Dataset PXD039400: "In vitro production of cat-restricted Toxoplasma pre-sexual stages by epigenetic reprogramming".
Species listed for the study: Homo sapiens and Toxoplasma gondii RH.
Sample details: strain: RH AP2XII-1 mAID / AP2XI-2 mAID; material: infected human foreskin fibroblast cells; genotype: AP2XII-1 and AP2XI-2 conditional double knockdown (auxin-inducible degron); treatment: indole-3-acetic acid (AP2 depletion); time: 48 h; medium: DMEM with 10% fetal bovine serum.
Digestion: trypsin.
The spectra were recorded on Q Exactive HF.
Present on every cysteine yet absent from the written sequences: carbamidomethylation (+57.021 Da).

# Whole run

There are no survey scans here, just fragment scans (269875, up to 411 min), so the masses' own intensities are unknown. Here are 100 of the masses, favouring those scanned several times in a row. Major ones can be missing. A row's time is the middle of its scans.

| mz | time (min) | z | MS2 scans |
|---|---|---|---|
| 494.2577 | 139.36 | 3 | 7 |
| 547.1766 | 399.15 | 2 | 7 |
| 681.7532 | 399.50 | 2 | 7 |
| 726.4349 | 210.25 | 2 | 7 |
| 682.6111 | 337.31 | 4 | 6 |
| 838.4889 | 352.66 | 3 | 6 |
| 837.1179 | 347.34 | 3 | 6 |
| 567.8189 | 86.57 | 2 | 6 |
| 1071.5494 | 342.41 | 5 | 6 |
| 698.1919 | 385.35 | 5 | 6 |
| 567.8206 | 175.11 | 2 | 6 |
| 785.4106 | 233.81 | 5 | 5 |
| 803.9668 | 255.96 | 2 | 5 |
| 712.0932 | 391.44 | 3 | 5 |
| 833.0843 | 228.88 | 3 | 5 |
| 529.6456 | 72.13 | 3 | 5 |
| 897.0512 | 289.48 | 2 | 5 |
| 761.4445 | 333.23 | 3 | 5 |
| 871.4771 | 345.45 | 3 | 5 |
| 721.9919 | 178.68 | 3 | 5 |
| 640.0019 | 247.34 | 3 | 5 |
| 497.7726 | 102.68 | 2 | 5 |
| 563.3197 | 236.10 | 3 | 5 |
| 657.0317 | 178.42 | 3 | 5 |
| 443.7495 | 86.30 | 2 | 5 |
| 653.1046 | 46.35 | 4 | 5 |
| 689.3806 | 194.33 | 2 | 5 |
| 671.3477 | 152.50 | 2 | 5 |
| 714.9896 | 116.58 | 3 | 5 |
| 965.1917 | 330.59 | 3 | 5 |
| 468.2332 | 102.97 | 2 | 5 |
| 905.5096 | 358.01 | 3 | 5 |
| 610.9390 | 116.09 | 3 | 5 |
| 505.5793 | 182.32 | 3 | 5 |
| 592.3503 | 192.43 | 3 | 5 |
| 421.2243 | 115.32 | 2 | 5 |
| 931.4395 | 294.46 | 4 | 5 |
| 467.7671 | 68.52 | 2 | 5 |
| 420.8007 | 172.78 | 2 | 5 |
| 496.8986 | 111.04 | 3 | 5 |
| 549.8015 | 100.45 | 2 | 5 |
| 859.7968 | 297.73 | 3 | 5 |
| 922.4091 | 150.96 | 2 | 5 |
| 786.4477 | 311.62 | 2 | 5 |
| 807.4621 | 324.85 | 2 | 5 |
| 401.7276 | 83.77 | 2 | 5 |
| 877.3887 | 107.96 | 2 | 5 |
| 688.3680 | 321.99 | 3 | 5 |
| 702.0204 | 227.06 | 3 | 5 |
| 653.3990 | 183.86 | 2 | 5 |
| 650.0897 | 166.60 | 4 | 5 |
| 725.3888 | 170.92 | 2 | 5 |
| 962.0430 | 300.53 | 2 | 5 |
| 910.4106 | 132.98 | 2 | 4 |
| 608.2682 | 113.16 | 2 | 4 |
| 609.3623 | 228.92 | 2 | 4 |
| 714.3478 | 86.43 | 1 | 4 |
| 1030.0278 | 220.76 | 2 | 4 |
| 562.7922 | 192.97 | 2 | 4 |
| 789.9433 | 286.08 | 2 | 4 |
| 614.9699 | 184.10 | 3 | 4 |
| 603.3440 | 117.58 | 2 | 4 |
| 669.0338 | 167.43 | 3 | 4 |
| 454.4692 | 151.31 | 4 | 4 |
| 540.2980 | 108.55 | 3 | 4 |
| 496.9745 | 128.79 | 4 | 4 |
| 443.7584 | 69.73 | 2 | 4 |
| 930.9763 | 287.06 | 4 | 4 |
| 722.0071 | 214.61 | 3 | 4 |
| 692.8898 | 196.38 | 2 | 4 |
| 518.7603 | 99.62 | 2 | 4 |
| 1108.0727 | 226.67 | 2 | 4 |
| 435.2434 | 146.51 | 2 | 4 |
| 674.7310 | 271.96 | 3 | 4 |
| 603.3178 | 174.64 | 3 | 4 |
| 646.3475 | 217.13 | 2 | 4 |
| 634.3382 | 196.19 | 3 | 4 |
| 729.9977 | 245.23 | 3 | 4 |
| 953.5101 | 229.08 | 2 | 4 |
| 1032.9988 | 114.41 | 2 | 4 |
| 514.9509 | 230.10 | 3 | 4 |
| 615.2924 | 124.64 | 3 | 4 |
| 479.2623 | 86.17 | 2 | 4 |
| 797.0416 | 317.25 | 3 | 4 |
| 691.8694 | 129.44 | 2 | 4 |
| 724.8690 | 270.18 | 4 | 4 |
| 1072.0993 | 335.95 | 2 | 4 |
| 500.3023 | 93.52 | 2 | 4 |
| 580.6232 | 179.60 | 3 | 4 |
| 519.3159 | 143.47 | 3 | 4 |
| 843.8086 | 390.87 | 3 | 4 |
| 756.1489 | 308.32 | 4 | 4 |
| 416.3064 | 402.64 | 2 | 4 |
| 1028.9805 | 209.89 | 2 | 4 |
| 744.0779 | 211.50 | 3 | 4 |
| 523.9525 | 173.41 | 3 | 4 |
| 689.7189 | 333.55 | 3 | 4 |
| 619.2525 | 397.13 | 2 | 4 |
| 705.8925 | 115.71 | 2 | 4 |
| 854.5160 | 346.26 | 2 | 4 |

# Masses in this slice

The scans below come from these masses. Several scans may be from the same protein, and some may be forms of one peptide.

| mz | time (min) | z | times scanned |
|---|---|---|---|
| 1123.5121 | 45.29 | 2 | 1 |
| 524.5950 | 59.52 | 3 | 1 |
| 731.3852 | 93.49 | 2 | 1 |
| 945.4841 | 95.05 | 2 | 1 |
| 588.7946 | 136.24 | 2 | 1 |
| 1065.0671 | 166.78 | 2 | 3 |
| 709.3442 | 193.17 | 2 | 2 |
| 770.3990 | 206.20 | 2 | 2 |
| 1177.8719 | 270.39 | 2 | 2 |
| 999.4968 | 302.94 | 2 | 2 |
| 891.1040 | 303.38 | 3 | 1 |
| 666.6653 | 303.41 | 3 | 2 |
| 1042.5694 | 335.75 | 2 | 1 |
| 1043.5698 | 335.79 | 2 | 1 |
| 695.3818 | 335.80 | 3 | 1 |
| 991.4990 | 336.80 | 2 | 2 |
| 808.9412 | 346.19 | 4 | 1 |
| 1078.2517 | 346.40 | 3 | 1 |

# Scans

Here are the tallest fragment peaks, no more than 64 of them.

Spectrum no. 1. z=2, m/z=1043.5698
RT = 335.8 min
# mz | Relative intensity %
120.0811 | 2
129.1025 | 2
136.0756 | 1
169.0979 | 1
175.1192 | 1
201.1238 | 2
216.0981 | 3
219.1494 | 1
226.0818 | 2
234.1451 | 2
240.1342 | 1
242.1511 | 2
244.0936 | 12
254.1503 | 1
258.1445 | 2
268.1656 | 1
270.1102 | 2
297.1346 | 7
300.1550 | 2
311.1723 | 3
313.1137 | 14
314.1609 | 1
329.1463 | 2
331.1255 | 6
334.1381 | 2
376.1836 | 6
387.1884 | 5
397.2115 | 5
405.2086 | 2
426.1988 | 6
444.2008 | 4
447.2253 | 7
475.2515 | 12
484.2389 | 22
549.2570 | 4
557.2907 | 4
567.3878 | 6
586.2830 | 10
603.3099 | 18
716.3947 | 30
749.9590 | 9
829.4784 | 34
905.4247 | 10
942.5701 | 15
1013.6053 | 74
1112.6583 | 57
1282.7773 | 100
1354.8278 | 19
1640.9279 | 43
Peptide matches:
- NESLADTAGLVALLLQAQEK via the M+2 peak [firm, 99%]
From: UBX domain-containing protein (BN1205_082110, B9QF11, Toxoplasma gondii)
Matched peaks: [(129.1025, "y1-H2O"), (201.1238, "int SL"), (216.0981, "a2"), (226.0818, "b2-H2O"), (242.1511, "int LQ"), (244.0936, "b2"), (258.1445, "y2-H2O"), (300.1550, "int LAD"), (313.1137, "b3-H2O"), (329.1463, "int AQE"), (331.1255, "b3"), (387.1884, "y3-NH3"), (426.1988, "b4-H2O"), (475.2515, "y4"), (586.2830, "y5-NH3"), (603.3099, "y5"), (716.3947, "y6"), (829.4784, "y7"), (942.5701, "y8"), (1013.6053, "y9"), (1112.6583, "y10"), (1282.7773, "y12"), (1640.9279, "y16")]

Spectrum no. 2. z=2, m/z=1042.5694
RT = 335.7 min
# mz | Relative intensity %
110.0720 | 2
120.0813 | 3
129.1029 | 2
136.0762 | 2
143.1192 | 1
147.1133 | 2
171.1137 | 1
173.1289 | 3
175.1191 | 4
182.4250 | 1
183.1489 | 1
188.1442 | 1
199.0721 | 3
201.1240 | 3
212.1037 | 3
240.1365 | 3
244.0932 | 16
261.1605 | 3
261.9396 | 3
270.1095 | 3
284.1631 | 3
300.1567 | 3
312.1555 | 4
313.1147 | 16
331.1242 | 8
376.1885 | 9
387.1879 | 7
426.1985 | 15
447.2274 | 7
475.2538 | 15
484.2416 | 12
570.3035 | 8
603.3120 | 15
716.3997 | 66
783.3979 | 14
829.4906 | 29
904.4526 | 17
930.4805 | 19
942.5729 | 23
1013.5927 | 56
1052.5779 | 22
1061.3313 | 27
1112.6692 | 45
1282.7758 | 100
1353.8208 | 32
Peptide matches:
- NESLADTAGLVALLLQAQEK [firm, 99%]
From: UBX domain-containing protein (BN1205_082110, B9QF11, Toxoplasma gondii)
Matched peaks: [(129.1029, "y1-H2O"), (143.1192, "int GL-CO"), (147.1133, "y1"), (171.1137, "int GL"), (173.1289, "int SL-CO"), (201.1240, "int SL"), (244.0932, "b2"), (300.1567, "int LAD"), (313.1147, "b3-H2O"), (331.1242, "b3"), (387.1879, "y3-NH3"), (426.1985, "b4-H2O"), (475.2538, "y4"), (603.3120, "y5"), (716.3997, "y6"), (829.4906, "y7"), (942.5729, "y8"), (1013.5927, "y9"), (1112.6692, "y10"), (1282.7758, "y12"), (1353.8208, "y13")]

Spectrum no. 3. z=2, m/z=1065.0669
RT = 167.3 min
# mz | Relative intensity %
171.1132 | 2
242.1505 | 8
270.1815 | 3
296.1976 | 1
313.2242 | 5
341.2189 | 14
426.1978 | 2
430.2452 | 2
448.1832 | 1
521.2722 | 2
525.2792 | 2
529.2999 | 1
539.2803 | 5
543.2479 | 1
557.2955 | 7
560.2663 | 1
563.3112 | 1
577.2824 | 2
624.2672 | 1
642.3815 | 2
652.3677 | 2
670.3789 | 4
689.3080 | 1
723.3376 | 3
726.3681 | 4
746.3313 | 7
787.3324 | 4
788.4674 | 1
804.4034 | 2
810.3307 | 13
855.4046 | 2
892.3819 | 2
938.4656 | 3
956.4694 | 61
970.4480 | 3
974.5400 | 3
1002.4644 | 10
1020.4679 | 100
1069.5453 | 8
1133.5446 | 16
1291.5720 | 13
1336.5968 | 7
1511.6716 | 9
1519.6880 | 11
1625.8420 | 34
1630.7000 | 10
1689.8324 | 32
Peptide matches:
- AVAVVPSASTLIPIGEQM(ox)DSK [good, 90%]
From: Immune mapped protein 2 N-terminal domain-containing protein (BN1205_078940, B6KAN6, Toxoplasma gondii)
Matched peaks: [(171.1132, "b2"), (242.1505, "b3"), (270.1815, "int VAV"), (296.1976, "int VVP"), (313.2242, "a4"), (341.2189, "b4"), (557.2955, "int PSASTL"), (560.2663, "y5-CH4SO"), (624.2672, "y5"), (689.3080, "y6-CH4SO"), (746.3313, "y7-CH4SO"), (810.3307, "y7"), (956.4694, "y9-CH4SO"), (1002.4644, "y9-H2O"), (1020.4679, "y9"), (1133.5446, "y10"), (1625.8420, "y16-CH4SO"), (1689.8324, "y16")]

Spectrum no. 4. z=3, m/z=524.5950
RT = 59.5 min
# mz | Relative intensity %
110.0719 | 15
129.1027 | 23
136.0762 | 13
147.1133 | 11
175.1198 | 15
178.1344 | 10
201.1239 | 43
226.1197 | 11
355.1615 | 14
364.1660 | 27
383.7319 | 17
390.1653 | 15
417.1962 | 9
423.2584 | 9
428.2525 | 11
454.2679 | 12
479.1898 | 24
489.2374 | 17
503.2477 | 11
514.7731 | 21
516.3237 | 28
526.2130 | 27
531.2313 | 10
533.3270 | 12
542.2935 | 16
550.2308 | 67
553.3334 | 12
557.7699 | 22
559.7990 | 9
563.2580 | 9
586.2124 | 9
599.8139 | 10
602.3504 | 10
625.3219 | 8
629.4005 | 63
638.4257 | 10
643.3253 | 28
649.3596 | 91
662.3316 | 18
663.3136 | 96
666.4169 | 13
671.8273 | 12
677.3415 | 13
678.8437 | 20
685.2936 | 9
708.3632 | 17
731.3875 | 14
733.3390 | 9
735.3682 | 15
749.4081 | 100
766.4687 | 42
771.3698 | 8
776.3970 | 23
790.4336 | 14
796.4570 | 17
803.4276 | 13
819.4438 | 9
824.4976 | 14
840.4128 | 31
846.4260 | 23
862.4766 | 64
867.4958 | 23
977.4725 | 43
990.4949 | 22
Peptide matches:
- QSASDDTTHLELVR [firm, 99%]
From: Putative transmembrane protein (BN1205_066150, B9Q7Q4, Toxoplasma gondii)
Matched peaks: [(110.0719, "imm. H"), (175.1198, "y1"), (383.7319, "y6²⁺"), (516.3237, "y4"), (542.2935, "y9²⁺"), (586.2124, "b6-H2O"), (599.8139, "y10²⁺"), (629.4005, "y5"), (643.3253, "y11²⁺"), (678.8437, "y12²⁺"), (766.4687, "y6"), (867.4958, "y7")]
Probable second peptide in the scan: DKPLKDVIIADCGK, 3+, precursor 524.62. Ions: y1 147.1133, y3 364.1660, b4 454.2679, y5 550.2308, y6 663.3136, y7 776.3970, b7 796.4570, y9 990.4949

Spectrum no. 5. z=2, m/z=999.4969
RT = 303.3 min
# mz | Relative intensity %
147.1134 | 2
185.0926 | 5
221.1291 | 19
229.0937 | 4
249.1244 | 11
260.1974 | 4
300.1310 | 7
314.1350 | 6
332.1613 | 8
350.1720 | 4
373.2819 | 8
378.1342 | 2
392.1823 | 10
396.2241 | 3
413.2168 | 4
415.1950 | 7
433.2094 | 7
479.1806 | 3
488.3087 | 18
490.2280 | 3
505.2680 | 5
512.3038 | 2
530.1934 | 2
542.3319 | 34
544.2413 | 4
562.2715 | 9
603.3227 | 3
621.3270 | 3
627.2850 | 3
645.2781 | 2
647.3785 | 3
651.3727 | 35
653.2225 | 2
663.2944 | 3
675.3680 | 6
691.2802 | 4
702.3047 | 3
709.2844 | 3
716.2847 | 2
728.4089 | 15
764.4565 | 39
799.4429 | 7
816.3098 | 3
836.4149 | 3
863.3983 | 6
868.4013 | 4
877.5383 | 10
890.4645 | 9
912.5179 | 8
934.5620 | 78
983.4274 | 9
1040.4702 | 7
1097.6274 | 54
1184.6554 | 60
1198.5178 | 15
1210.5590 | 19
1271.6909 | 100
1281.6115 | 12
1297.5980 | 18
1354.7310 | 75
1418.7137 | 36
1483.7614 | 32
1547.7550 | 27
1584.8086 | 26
Peptide matches:
- TFTTEM(ox)SSYGLLYDLLK [firm, 99%]
From: Immune mapped protein 2 N-terminal domain-containing protein (BN1205_078940, B6KAN6, Toxoplasma gondii)
Matched peaks: [(147.1134, "y1"), (221.1291, "a2"), (249.1244, "b2"), (260.1974, "y2"), (332.1613, "b3-H2O"), (350.1720, "b3"), (373.2819, "y3"), (378.1342, "int TEM(ox)"), (392.1823, "int LYD"), (433.2094, "b4-H2O"), (479.1806, "int TTEM(ox)"), (488.3087, "y4"), (505.2680, "int LLYD"), (651.3727, "y5"), (709.2844, "b6-H2O"), (764.4565, "y6"), (877.5383, "y7"), (934.5620, "y8"), (1097.6274, "y9"), (1184.6554, "y10"), (1271.6909, "y11"), (1354.7310, "y12-CH4SO"), (1418.7137, "y12"), (1483.7614, "y13-CH4SO"), (1584.8086, "y14-CH4SO")]
Probable second peptide in the scan: NNAIVGNIGHFDNEVDMAGLLAWPGIQK, 3+, precursor 998.51. Ions: b2 229.0937, b3 300.1310, b4 413.2168, y5 542.3319, y6 728.4089, y7 799.4429

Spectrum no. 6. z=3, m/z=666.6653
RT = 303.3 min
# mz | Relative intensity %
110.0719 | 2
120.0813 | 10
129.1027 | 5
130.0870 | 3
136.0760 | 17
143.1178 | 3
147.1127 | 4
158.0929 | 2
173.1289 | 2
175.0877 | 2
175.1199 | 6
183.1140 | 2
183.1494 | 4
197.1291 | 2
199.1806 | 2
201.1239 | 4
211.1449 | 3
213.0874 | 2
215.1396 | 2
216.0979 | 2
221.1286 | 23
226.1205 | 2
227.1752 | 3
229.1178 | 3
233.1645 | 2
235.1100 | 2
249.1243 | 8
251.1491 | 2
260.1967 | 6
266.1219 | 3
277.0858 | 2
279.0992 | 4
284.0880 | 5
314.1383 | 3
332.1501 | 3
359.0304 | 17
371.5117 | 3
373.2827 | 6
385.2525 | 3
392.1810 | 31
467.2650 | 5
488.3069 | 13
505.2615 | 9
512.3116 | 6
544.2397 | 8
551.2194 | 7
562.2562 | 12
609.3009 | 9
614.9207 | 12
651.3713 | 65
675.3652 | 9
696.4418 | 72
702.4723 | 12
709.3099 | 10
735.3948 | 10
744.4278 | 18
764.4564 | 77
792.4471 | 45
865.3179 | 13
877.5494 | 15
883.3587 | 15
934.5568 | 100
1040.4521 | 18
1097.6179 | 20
The same neutral mass as scan 5, in a different charge state and at about the same time. The peaks in common include scan 5's y2, y3, y4, y5, y6, y7, y8 and y9.
Peptide matches:
- TFTTEM(ox)SSYGLLYDLLK [firm, 99%]
From: Immune mapped protein 2 N-terminal domain-containing protein (BN1205_078940, B6KAN6, Toxoplasma gondii)
Matched peaks: [(120.0813, "imm. F"), (129.1027, "y1-H2O"), (130.0870, "y1-NH3"), (136.0760, "imm. Y"), (147.1127, "y1"), (199.1806, "int LL-CO"), (201.1239, "int DL-CO"), (221.1286, "a2"), (227.1752, "int LL"), (229.1178, "int DL"), (249.1243, "b2"), (260.1967, "y2"), (277.0858, "int EM(ox)"), (279.0992, "int YD"), (373.2827, "y3"), (392.1810, "int LYD"), (488.3069, "y4"), (562.2562, "b5-H2O"), (651.3713, "y5"), (764.4564, "y6"), (877.5494, "y7"), (883.3587, "b8-H2O"), (934.5568, "y8"), (1097.6179, "y9")]

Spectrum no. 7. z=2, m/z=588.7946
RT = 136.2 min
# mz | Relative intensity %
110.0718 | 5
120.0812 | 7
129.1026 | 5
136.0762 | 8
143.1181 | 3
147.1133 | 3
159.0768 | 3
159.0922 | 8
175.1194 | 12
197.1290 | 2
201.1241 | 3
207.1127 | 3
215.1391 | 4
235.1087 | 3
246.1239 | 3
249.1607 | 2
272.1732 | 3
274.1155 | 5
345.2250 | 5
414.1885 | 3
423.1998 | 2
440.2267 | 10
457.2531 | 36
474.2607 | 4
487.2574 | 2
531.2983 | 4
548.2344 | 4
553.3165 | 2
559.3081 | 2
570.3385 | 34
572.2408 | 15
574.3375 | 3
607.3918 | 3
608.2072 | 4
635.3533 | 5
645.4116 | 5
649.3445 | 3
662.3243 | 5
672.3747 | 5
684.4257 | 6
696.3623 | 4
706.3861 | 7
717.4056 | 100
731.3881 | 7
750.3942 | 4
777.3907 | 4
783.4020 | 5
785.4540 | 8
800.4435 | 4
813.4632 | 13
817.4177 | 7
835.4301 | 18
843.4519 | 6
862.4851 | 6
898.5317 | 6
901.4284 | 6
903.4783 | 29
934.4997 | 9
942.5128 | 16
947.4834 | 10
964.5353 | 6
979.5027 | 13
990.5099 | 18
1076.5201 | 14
Peptide matches:
- DASWFLPNAR [firm, 99%]
From: Putative transmembrane protein (BN1205_066150, B9Q7Q4, Toxoplasma gondii)
Matched peaks: [(120.0812, "imm. F"), (159.0768, "a2"), (159.0922, "imm. W"), (175.1194, "y1"), (440.2267, "y4-NH3"), (457.2531, "y4"), (553.3165, "y5-NH3"), (570.3385, "y5"), (717.4056, "y6"), (903.4783, "y7"), (990.5099, "y8")]

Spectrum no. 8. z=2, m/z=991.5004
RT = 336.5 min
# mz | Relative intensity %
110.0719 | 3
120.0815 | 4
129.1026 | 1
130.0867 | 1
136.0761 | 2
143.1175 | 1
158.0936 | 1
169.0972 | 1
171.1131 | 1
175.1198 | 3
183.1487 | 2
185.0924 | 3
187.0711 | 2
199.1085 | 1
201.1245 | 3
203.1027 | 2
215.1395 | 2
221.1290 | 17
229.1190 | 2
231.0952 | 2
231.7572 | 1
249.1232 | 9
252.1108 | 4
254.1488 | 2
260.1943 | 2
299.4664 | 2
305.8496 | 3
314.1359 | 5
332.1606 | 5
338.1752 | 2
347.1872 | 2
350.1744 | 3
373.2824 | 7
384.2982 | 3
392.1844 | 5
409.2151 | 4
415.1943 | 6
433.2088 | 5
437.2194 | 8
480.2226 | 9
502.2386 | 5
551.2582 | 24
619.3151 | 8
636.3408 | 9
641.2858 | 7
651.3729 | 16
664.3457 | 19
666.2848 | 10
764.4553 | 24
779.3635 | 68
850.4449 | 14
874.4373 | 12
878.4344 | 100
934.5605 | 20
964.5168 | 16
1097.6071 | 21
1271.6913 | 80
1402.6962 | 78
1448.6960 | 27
Compared with scan 6, the neutral mass is about 15.99 Da lighter. The peaks in common include scan 6's b2, y2, y3, y5, y6, y8 and y9.
Peptide matches:
- TFTTEMSSYGLLYDLLK [firm, 99%]
From: Immune mapped protein 2 N-terminal domain-containing protein (BN1205_078940, B6KAN6, Toxoplasma gondii)
Matched peaks: [(120.0815, "imm. F"), (129.1026, "y1-H2O"), (130.0867, "y1-NH3"), (136.0761, "imm. Y"), (221.1290, "a2"), (249.1232, "b2"), (260.1943, "y2"), (332.1606, "b3-H2O"), (350.1744, "b3"), (373.2824, "y3"), (392.1844, "int LYD"), (433.2088, "b4-H2O"), (636.3408, "y11²⁺"), (651.3729, "y5"), (764.4553, "y6"), (934.5605, "y8"), (1097.6071, "y9"), (1271.6913, "y11")]

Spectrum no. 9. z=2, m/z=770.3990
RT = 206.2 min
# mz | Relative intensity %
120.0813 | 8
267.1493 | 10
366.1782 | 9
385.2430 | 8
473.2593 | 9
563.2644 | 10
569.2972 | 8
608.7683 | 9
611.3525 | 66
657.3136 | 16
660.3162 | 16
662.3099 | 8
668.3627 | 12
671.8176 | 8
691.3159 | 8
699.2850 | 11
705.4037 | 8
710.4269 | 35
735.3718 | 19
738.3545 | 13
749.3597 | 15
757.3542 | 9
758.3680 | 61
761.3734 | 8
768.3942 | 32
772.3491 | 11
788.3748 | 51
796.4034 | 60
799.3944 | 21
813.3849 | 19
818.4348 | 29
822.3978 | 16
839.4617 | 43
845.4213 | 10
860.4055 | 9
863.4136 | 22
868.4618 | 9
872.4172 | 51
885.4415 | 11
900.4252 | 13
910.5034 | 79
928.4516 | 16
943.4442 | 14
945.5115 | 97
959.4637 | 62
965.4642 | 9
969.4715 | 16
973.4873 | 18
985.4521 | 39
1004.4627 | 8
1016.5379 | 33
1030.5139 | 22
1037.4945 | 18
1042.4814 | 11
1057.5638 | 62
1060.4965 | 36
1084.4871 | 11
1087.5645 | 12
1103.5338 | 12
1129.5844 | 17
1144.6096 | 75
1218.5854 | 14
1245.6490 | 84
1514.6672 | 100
Peptide matches:
- FFTSFAEVPEPLR [firm, 99%]
From: NOL1/NOP2/sun family protein (BN1205_013430, A0A125YK26, Toxoplasma gondii)
Matched peaks: [(120.0813, "imm. F"), (267.1493, "a2"), (611.3525, "y5"), (710.4269, "y6"), (839.4617, "y7"), (910.5034, "y8"), (1057.5638, "y9"), (1144.6096, "y10"), (1245.6490, "y11")]

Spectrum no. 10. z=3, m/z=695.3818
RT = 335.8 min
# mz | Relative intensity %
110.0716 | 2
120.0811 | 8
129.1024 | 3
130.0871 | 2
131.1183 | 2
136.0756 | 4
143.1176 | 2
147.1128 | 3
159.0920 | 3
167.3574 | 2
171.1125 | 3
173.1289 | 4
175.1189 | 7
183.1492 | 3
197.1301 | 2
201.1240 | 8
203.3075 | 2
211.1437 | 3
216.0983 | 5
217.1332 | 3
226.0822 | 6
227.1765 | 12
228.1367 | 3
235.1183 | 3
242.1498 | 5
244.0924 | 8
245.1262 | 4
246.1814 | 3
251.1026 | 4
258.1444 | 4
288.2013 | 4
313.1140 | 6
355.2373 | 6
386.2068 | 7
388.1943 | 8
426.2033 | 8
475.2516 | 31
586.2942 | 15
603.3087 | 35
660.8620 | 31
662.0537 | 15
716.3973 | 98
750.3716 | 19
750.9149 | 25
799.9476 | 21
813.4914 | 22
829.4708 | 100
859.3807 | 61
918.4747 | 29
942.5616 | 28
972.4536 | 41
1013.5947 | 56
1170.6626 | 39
The same neutral mass as scan 2, in a different charge state and at about the same time. Shared peaks include scan 2's b2, y1, y4, y5, y6, y8 and y9.
Peptide matches:
- NESLADTAGLVALLLQAQEK [firm, 99%]
From: UBX domain-containing protein (BN1205_082110, B9QF11, Toxoplasma gondii)
Matched peaks: [(129.1024, "y1-H2O"), (130.0871, "y1-NH3"), (143.1176, "int GL-CO"), (147.1128, "y1"), (171.1125, "int GL"), (173.1289, "int SL-CO"), (201.1240, "int SL"), (216.0983, "a2"), (226.0822, "b2-H2O"), (227.1765, "int LL"), (242.1498, "int LQ"), (244.0924, "b2"), (258.1444, "y2-H2O"), (313.1140, "b3-H2O"), (386.2068, "y3-H2O"), (426.2033, "b4-H2O"), (475.2516, "y4"), (603.3087, "y5"), (716.3973, "y6"), (829.4708, "y7"), (859.3807, "b9"), (942.5616, "y8"), (972.4536, "b10"), (1013.5947, "y9")]

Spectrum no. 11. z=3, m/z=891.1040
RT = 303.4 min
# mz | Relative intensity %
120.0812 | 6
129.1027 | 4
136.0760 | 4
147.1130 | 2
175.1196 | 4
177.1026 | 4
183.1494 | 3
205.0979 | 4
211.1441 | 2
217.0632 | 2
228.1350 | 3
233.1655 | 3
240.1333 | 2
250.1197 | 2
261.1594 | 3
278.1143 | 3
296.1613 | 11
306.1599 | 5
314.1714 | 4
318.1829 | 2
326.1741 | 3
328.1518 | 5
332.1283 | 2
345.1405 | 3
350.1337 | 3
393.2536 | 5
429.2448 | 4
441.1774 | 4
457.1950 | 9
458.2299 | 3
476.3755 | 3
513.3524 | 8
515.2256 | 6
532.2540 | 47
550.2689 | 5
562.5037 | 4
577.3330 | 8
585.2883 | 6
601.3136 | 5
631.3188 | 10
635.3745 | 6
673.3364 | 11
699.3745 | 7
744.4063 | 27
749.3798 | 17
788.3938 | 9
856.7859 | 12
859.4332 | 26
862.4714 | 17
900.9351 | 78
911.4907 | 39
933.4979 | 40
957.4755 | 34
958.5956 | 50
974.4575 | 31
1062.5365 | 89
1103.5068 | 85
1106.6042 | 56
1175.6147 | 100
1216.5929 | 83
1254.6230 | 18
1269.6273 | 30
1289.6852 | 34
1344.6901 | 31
Peptide matches:
- GFLNYYLPETEKLEDDLVPEMR [firm, 99%]
From: Putative transmembrane protein (BN1205_066150, B9Q7Q4, Toxoplasma gondii)
Matched peaks: [(120.0812, "imm. F"), (136.0760, "imm. Y"), (175.1196, "y1"), (177.1026, "a2"), (183.1494, "int LP-CO"), (205.0979, "b2"), (211.1441, "int LP"), (228.1350, "int LN"), (233.1655, "int FL-CO"), (250.1197, "int NY-CO"), (261.1594, "int FL"), (278.1143, "int NY"), (306.1599, "y2"), (318.1829, "b3"), (326.1741, "int VPE"), (328.1518, "int PET"), (441.1774, "int NYY"), (457.1950, "int PETE"), (515.2256, "y4-NH3"), (532.2540, "y4"), (585.2883, "int PETEK"), (631.3188, "y5"), (744.4063, "y6"), (859.4332, "y7"), (900.9351, "y15²⁺"), (957.4755, "y16²⁺"), (974.4575, "y8"), (1103.5068, "y9"), (1216.5929, "y10"), (1344.6901, "y11")]

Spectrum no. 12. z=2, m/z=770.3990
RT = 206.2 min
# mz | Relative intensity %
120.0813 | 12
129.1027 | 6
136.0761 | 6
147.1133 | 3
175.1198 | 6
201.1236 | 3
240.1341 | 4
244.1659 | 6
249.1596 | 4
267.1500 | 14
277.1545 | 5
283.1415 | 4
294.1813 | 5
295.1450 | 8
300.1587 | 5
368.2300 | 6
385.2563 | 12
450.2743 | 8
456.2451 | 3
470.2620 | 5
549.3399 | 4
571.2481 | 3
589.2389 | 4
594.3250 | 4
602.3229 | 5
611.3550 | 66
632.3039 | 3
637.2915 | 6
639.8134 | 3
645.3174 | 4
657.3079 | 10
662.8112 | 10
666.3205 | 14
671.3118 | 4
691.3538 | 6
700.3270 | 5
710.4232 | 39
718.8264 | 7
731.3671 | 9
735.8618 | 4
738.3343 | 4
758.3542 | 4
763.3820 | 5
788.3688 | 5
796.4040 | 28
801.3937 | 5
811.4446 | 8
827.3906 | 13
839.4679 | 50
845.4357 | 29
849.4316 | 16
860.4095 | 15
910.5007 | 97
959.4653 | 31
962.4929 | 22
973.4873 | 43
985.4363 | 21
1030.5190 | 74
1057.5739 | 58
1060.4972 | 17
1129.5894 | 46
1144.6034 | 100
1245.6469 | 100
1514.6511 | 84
Same precursor as scan 9 and at about the same time. Recurring here: that scan's y5, y6, y7, y8, y9, y10 and y11.
Peptide matches:
- FFTSFAEVPEPLR [firm, 99%]
From: NOL1/NOP2/sun family protein (BN1205_013430, A0A125YK26, Toxoplasma gondii)
Matched peaks: [(120.0813, "imm. F"), (175.1198, "y1"), (267.1500, "a2"), (295.1450, "b2"), (300.1587, "int AEV"), (368.2300, "y3-NH3"), (385.2563, "y3"), (594.3250, "y5-NH3"), (611.3550, "y5"), (710.4232, "y6"), (839.4679, "y7"), (910.5007, "y8"), (1057.5739, "y9"), (1144.6034, "y10"), (1245.6469, "y11")]

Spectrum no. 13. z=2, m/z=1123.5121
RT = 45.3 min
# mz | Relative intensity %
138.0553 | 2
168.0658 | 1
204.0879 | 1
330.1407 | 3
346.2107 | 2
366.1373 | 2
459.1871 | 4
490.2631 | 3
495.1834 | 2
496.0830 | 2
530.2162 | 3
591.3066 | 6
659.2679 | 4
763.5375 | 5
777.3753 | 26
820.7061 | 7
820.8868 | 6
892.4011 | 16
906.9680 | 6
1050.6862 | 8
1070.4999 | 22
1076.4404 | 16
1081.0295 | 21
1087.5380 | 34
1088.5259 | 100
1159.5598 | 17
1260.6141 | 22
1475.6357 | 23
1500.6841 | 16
Peptide matches:
- SGGQEAEAQETAPVNGETGSAQK [good, 90%]
From: NOL1/NOP2/sun family protein (BN1205_013430, A0A125YK26, Toxoplasma gondii)
Matched peaks: [(330.1407, "b4"), (346.2107, "y3"), (459.1871, "b5"), (490.2631, "y5"), (530.2162, "b6"), (591.3066, "y6"), (659.2679, "b7"), (777.3753, "y8"), (1070.4999, "y11-NH3"), (1087.5380, "y11")]

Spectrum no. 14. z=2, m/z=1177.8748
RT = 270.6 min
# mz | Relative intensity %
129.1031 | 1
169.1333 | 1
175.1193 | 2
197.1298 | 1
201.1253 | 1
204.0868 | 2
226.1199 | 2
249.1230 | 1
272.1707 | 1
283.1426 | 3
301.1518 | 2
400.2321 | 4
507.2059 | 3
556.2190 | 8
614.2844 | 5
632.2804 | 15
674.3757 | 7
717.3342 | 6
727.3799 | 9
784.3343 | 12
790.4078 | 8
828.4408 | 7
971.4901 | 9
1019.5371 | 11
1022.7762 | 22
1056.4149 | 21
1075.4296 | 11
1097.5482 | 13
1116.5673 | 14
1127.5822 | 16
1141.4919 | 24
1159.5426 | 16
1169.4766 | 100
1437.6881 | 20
Peptide matches: none found

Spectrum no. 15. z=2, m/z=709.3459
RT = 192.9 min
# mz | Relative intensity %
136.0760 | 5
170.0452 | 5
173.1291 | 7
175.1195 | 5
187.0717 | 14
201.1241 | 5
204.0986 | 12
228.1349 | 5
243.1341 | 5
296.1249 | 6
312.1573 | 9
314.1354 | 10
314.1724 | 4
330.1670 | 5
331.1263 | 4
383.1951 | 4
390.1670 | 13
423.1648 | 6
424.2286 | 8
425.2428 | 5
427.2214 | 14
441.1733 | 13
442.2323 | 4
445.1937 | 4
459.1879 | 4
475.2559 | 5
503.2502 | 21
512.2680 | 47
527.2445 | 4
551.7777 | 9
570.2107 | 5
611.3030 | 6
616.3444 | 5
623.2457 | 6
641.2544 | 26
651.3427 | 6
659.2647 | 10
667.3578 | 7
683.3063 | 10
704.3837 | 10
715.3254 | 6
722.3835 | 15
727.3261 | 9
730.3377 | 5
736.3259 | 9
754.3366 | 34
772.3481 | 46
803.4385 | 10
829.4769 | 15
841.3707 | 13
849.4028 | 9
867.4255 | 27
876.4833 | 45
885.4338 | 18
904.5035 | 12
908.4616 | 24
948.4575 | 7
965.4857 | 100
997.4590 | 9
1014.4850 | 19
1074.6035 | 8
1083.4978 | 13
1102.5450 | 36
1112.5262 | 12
Peptide matches:
- GSGEGAAELLESLNA [firm, 99%]
From: Immune mapped protein 2 N-terminal domain-containing protein (BN1205_078940, B6KAN6, Toxoplasma gondii)
Matched peaks: [(187.0717, "y2-NH3"), (204.0986, "y2"), (312.1573, "int LES-H2O"), (314.1724, "int AEL"), (330.1670, "int LES"), (331.1263, "b4"), (441.1733, "b6-H2O"), (459.1879, "b6"), (641.2544, "b8-H2O"), (659.2647, "b8"), (754.3366, "b9-H2O"), (772.3481, "b9"), (867.4255, "b10-H2O"), (885.4338, "b10"), (1014.4850, "b11"), (1083.4978, "b12-H2O")]

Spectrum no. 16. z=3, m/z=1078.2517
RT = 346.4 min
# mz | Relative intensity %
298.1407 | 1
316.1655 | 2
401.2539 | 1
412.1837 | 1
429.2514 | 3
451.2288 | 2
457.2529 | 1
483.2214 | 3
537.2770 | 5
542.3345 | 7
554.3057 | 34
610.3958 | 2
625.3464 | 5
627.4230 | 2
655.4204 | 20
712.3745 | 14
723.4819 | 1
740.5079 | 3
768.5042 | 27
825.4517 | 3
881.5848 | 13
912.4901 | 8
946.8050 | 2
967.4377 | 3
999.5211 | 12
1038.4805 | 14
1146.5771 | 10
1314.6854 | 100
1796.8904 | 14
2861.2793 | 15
Peptide matches:
- LPAFLLLLPQAATSPAENAPAFSSLSAPPANR [good, 90%]
From: UBX domain-containing protein (BN1205_082110, B9QF11, Toxoplasma gondii)
Matched peaks: [(298.1407, "int PAE"), (316.1655, "int PAF"), (401.2539, "a4"), (412.1837, "int PAEN"), (429.2514, "b4"), (457.2529, "y4"), (483.2214, "int PAENA"), (537.2770, "y5-NH3"), (542.3345, "b5"), (554.3057, "y5"), (625.3464, "y6"), (627.4230, "a6"), (655.4204, "b6"), (712.3745, "y7"), (740.5079, "a7"), (768.5042, "b7"), (825.4517, "y8"), (881.5848, "b8"), (912.4901, "y9"), (999.5211, "y10"), (1146.5771, "y11"), (1314.6854, "y13"), (1796.8904, "y18")]

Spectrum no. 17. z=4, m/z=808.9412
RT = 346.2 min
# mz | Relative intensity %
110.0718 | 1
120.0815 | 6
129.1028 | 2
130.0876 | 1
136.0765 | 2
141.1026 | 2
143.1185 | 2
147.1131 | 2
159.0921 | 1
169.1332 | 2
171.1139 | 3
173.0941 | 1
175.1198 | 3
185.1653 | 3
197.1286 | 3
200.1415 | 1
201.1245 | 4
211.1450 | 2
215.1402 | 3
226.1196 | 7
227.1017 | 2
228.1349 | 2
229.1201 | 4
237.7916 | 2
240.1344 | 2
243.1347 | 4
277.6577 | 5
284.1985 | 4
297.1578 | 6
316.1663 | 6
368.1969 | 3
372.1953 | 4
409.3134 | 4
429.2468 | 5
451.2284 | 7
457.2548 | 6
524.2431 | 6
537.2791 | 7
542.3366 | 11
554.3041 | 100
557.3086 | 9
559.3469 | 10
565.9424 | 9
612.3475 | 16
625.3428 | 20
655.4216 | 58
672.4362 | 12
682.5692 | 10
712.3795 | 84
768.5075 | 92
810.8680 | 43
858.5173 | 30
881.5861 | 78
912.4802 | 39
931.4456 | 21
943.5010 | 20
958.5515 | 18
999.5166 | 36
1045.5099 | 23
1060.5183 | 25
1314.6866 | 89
Same neutral mass as scan 16, at another charge and at about the same time. Recurring here: that scan's b8, y4, y5, y6, y7, y9, y10 and y13.
Peptide matches:
- LPAFLLLLPQAATSPAENAPAFSSLSAPPANR [good, 90%]
From: UBX domain-containing protein (BN1205_082110, B9QF11, Toxoplasma gondii)
Matched peaks: [(120.0815, "imm. F"), (173.0941, "int AT"), (175.1198, "y1"), (201.1245, "int SL"), (211.1450, "b2"), (226.1196, "int PQ"), (240.1344, "int APA"), (277.6577, "y5²⁺"), (297.1578, "int PQA"), (316.1663, "int PAF"), (368.1969, "int PQAA"), (429.2468, "b4"), (457.2548, "y4"), (537.2791, "y5-NH3"), (542.3366, "b5"), (554.3041, "y5"), (625.3428, "y6"), (655.4216, "b6"), (712.3795, "y7"), (768.5075, "b7"), (881.5861, "b8"), (912.4802, "y9"), (999.5166, "y10"), (1314.6866, "y13")]

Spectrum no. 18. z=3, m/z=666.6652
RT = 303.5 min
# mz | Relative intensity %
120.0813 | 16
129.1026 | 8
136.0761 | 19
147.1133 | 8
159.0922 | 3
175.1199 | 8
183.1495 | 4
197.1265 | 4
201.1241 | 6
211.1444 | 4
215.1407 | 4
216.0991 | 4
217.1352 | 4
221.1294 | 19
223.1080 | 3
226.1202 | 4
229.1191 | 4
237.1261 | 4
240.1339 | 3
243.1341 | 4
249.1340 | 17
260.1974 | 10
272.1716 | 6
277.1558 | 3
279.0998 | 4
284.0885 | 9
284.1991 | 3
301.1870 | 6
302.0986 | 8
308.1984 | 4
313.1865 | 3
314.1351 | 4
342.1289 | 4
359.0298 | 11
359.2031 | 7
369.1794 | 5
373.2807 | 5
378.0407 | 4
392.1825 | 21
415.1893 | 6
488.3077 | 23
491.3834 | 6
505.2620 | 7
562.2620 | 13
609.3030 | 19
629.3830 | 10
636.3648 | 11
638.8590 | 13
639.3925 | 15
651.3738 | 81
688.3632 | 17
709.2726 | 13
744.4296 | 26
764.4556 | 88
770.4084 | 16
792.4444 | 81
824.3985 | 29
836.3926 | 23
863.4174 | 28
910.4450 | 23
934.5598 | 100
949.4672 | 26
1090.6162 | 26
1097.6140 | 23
Same precursor as scan 6 and at about the same time. The peaks in common include that scan's y1, y2, y3, y4, y5, y6, y8 and y9.
Peptide matches:
- TFTTEM(ox)SSYGLLYDLLK [firm, 99%]
From: Immune mapped protein 2 N-terminal domain-containing protein (BN1205_078940, B6KAN6, Toxoplasma gondii)
Matched peaks: [(120.0813, "imm. F"), (129.1026, "y1-H2O"), (136.0761, "imm. Y"), (147.1133, "y1"), (201.1241, "int DL-CO"), (221.1294, "a2"), (229.1191, "int DL"), (260.1974, "y2"), (277.1558, "int LY"), (279.0998, "int YD"), (284.1991, "int GLL"), (373.2807, "y3"), (392.1825, "int LYD"), (488.3077, "y4"), (505.2620, "int LLYD"), (651.3738, "y5"), (764.4556, "y6"), (934.5598, "y8"), (1097.6140, "y9")]

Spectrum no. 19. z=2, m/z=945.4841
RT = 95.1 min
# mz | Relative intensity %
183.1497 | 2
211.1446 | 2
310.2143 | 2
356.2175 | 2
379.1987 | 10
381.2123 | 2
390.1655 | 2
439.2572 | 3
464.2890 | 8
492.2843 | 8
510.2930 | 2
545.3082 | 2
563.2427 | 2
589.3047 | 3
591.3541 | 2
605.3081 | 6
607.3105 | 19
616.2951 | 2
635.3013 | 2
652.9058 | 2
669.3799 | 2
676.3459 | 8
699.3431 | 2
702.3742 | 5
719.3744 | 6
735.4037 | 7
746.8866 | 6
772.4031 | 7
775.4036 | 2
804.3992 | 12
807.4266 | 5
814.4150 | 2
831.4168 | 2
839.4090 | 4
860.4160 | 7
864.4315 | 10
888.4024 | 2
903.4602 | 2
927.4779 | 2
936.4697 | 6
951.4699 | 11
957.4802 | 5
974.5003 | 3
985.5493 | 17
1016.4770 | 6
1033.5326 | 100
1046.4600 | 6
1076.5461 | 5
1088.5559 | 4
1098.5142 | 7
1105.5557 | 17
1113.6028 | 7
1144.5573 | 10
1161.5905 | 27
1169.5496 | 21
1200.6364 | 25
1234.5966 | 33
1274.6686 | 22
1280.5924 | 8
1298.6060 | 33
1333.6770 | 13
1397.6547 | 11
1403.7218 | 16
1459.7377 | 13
Peptide matches:
- LGTSQELQPEYVAVAER [firm, 99%]
From: Putative transmembrane protein (BN1205_066150, B9Q7Q4, Toxoplasma gondii)
Matched peaks: [(390.1655, "int PEY"), (545.3082, "y5"), (616.2951, "b6"), (702.3742, "y12²⁺"), (807.4266, "y7"), (839.4090, "b8-H2O"), (860.4160, "y15²⁺"), (936.4697, "y8"), (1033.5326, "y9"), (1144.5573, "y10-NH3"), (1161.5905, "y10"), (1274.6686, "y11"), (1403.7218, "y12")]

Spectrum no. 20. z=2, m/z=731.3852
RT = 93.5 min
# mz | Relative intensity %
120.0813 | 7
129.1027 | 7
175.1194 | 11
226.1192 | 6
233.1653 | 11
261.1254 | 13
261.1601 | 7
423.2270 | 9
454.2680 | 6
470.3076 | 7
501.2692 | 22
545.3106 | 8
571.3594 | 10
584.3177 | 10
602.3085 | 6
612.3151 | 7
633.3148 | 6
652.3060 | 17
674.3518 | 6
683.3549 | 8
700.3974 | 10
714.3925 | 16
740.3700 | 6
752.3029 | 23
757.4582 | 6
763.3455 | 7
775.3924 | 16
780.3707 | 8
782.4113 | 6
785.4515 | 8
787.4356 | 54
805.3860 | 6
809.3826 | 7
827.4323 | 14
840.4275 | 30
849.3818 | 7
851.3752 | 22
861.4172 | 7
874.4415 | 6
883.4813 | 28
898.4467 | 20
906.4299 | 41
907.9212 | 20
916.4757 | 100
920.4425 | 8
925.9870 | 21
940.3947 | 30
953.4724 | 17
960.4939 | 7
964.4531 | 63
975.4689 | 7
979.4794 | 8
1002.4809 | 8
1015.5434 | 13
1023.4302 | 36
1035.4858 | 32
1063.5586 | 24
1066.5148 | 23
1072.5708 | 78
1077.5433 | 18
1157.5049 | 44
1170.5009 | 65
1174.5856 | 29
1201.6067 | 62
Peptide matches:
- LFEGVESETPVVR [firm, 99%]
From: aminodeoxychorismate synthase (BN1205_046420, B9QFS2, Toxoplasma gondii)
Matched peaks: [(120.0813, "imm. F"), (175.1194, "y1"), (233.1653, "a2"), (261.1601, "b2"), (470.3076, "y4"), (571.3594, "y5"), (700.3974, "y6"), (787.4356, "y7"), (916.4757, "y8"), (1015.5434, "y9"), (1072.5708, "y10"), (1201.6067, "y11")]

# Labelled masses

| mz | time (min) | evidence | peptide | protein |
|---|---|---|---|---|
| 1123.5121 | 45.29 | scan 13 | SGGQEAEAQETAPVNGETGSAQK | NOL1/NOP2/sun family protein (A0A125YK26) |
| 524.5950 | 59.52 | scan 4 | QSASDDTTHLELVR | Putative transmembrane protein (B9Q7Q4) |
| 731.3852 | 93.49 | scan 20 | LFEGVESETPVVR | aminodeoxychorismate synthase (B9QFS2) |
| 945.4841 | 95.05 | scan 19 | LGTSQELQPEYVAVAER | Putative transmembrane protein (B9Q7Q4) |
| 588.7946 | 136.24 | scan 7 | DASWFLPNAR | Putative transmembrane protein (B9Q7Q4) |
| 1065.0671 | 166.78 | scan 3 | AVAVVPSASTLIPIGEQM(ox)DSK | Immune mapped protein 2 N-terminal domain-containing protein (B6KAN6) |
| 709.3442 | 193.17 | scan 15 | GSGEGAAELLESLNA | Immune mapped protein 2 N-terminal domain-containing protein (B6KAN6) |
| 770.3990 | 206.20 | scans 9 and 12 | FFTSFAEVPEPLR | NOL1/NOP2/sun family protein (A0A125YK26) |
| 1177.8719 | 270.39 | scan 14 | unknown | - |
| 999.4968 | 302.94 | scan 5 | TFTTEM(ox)SSYGLLYDLLK | Immune mapped protein 2 N-terminal domain-containing protein (B6KAN6) |
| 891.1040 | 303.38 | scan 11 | GFLNYYLPETEKLEDDLVPEMR | Putative transmembrane protein (B9Q7Q4) |
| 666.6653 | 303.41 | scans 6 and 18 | TFTTEM(ox)SSYGLLYDLLK | Immune mapped protein 2 N-terminal domain-containing protein (B6KAN6) |
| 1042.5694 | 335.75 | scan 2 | NESLADTAGLVALLLQAQEK | UBX domain-containing protein (B9QF11) |
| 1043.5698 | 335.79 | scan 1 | NESLADTAGLVALLLQAQEK via the M+2 peak | UBX domain-containing protein (B9QF11) |
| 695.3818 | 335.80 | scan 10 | NESLADTAGLVALLLQAQEK | UBX domain-containing protein (B9QF11) |
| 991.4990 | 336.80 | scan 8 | TFTTEMSSYGLLYDLLK | Immune mapped protein 2 N-terminal domain-containing protein (B6KAN6) |
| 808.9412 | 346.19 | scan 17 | LPAFLLLLPQAATSPAENAPAFSSLSAPPANR | UBX domain-containing protein (B9QF11) |
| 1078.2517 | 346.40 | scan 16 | LPAFLLLLPQAATSPAENAPAFSSLSAPPANR | UBX domain-containing protein (B9QF11) |

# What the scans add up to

- Scans 1, 2, 10, 16 and 17: 2 peptides of UBX domain-containing protein (BN1205_082110, B9QF11, Toxoplasma gondii). These scans cover residues 253-284 and 294-313 of its 491 residues.
- Scans 3, 5, 6, 8, 15 and 18: 3 peptides of Immune mapped protein 2 N-terminal domain-containing protein (BN1205_078940, B6KAN6, Toxoplasma gondii). These scans cover residues 218-234, 238-258 and 264-278 of its 278 residues.
- Scans 4, 7, 11 and 19: 4 peptides of Putative transmembrane protein (BN1205_066150, B9Q7Q4, Toxoplasma gondii). These scans cover residues 103-116, 197-206, 287-308 and 369-385 of its 401 residues.
- Scans 9, 12 and 13: 2 peptides of NOL1/NOP2/sun family protein (BN1205_013430, A0A125YK26, Toxoplasma gondii). These scans cover residues 458-493 of its 970 residues.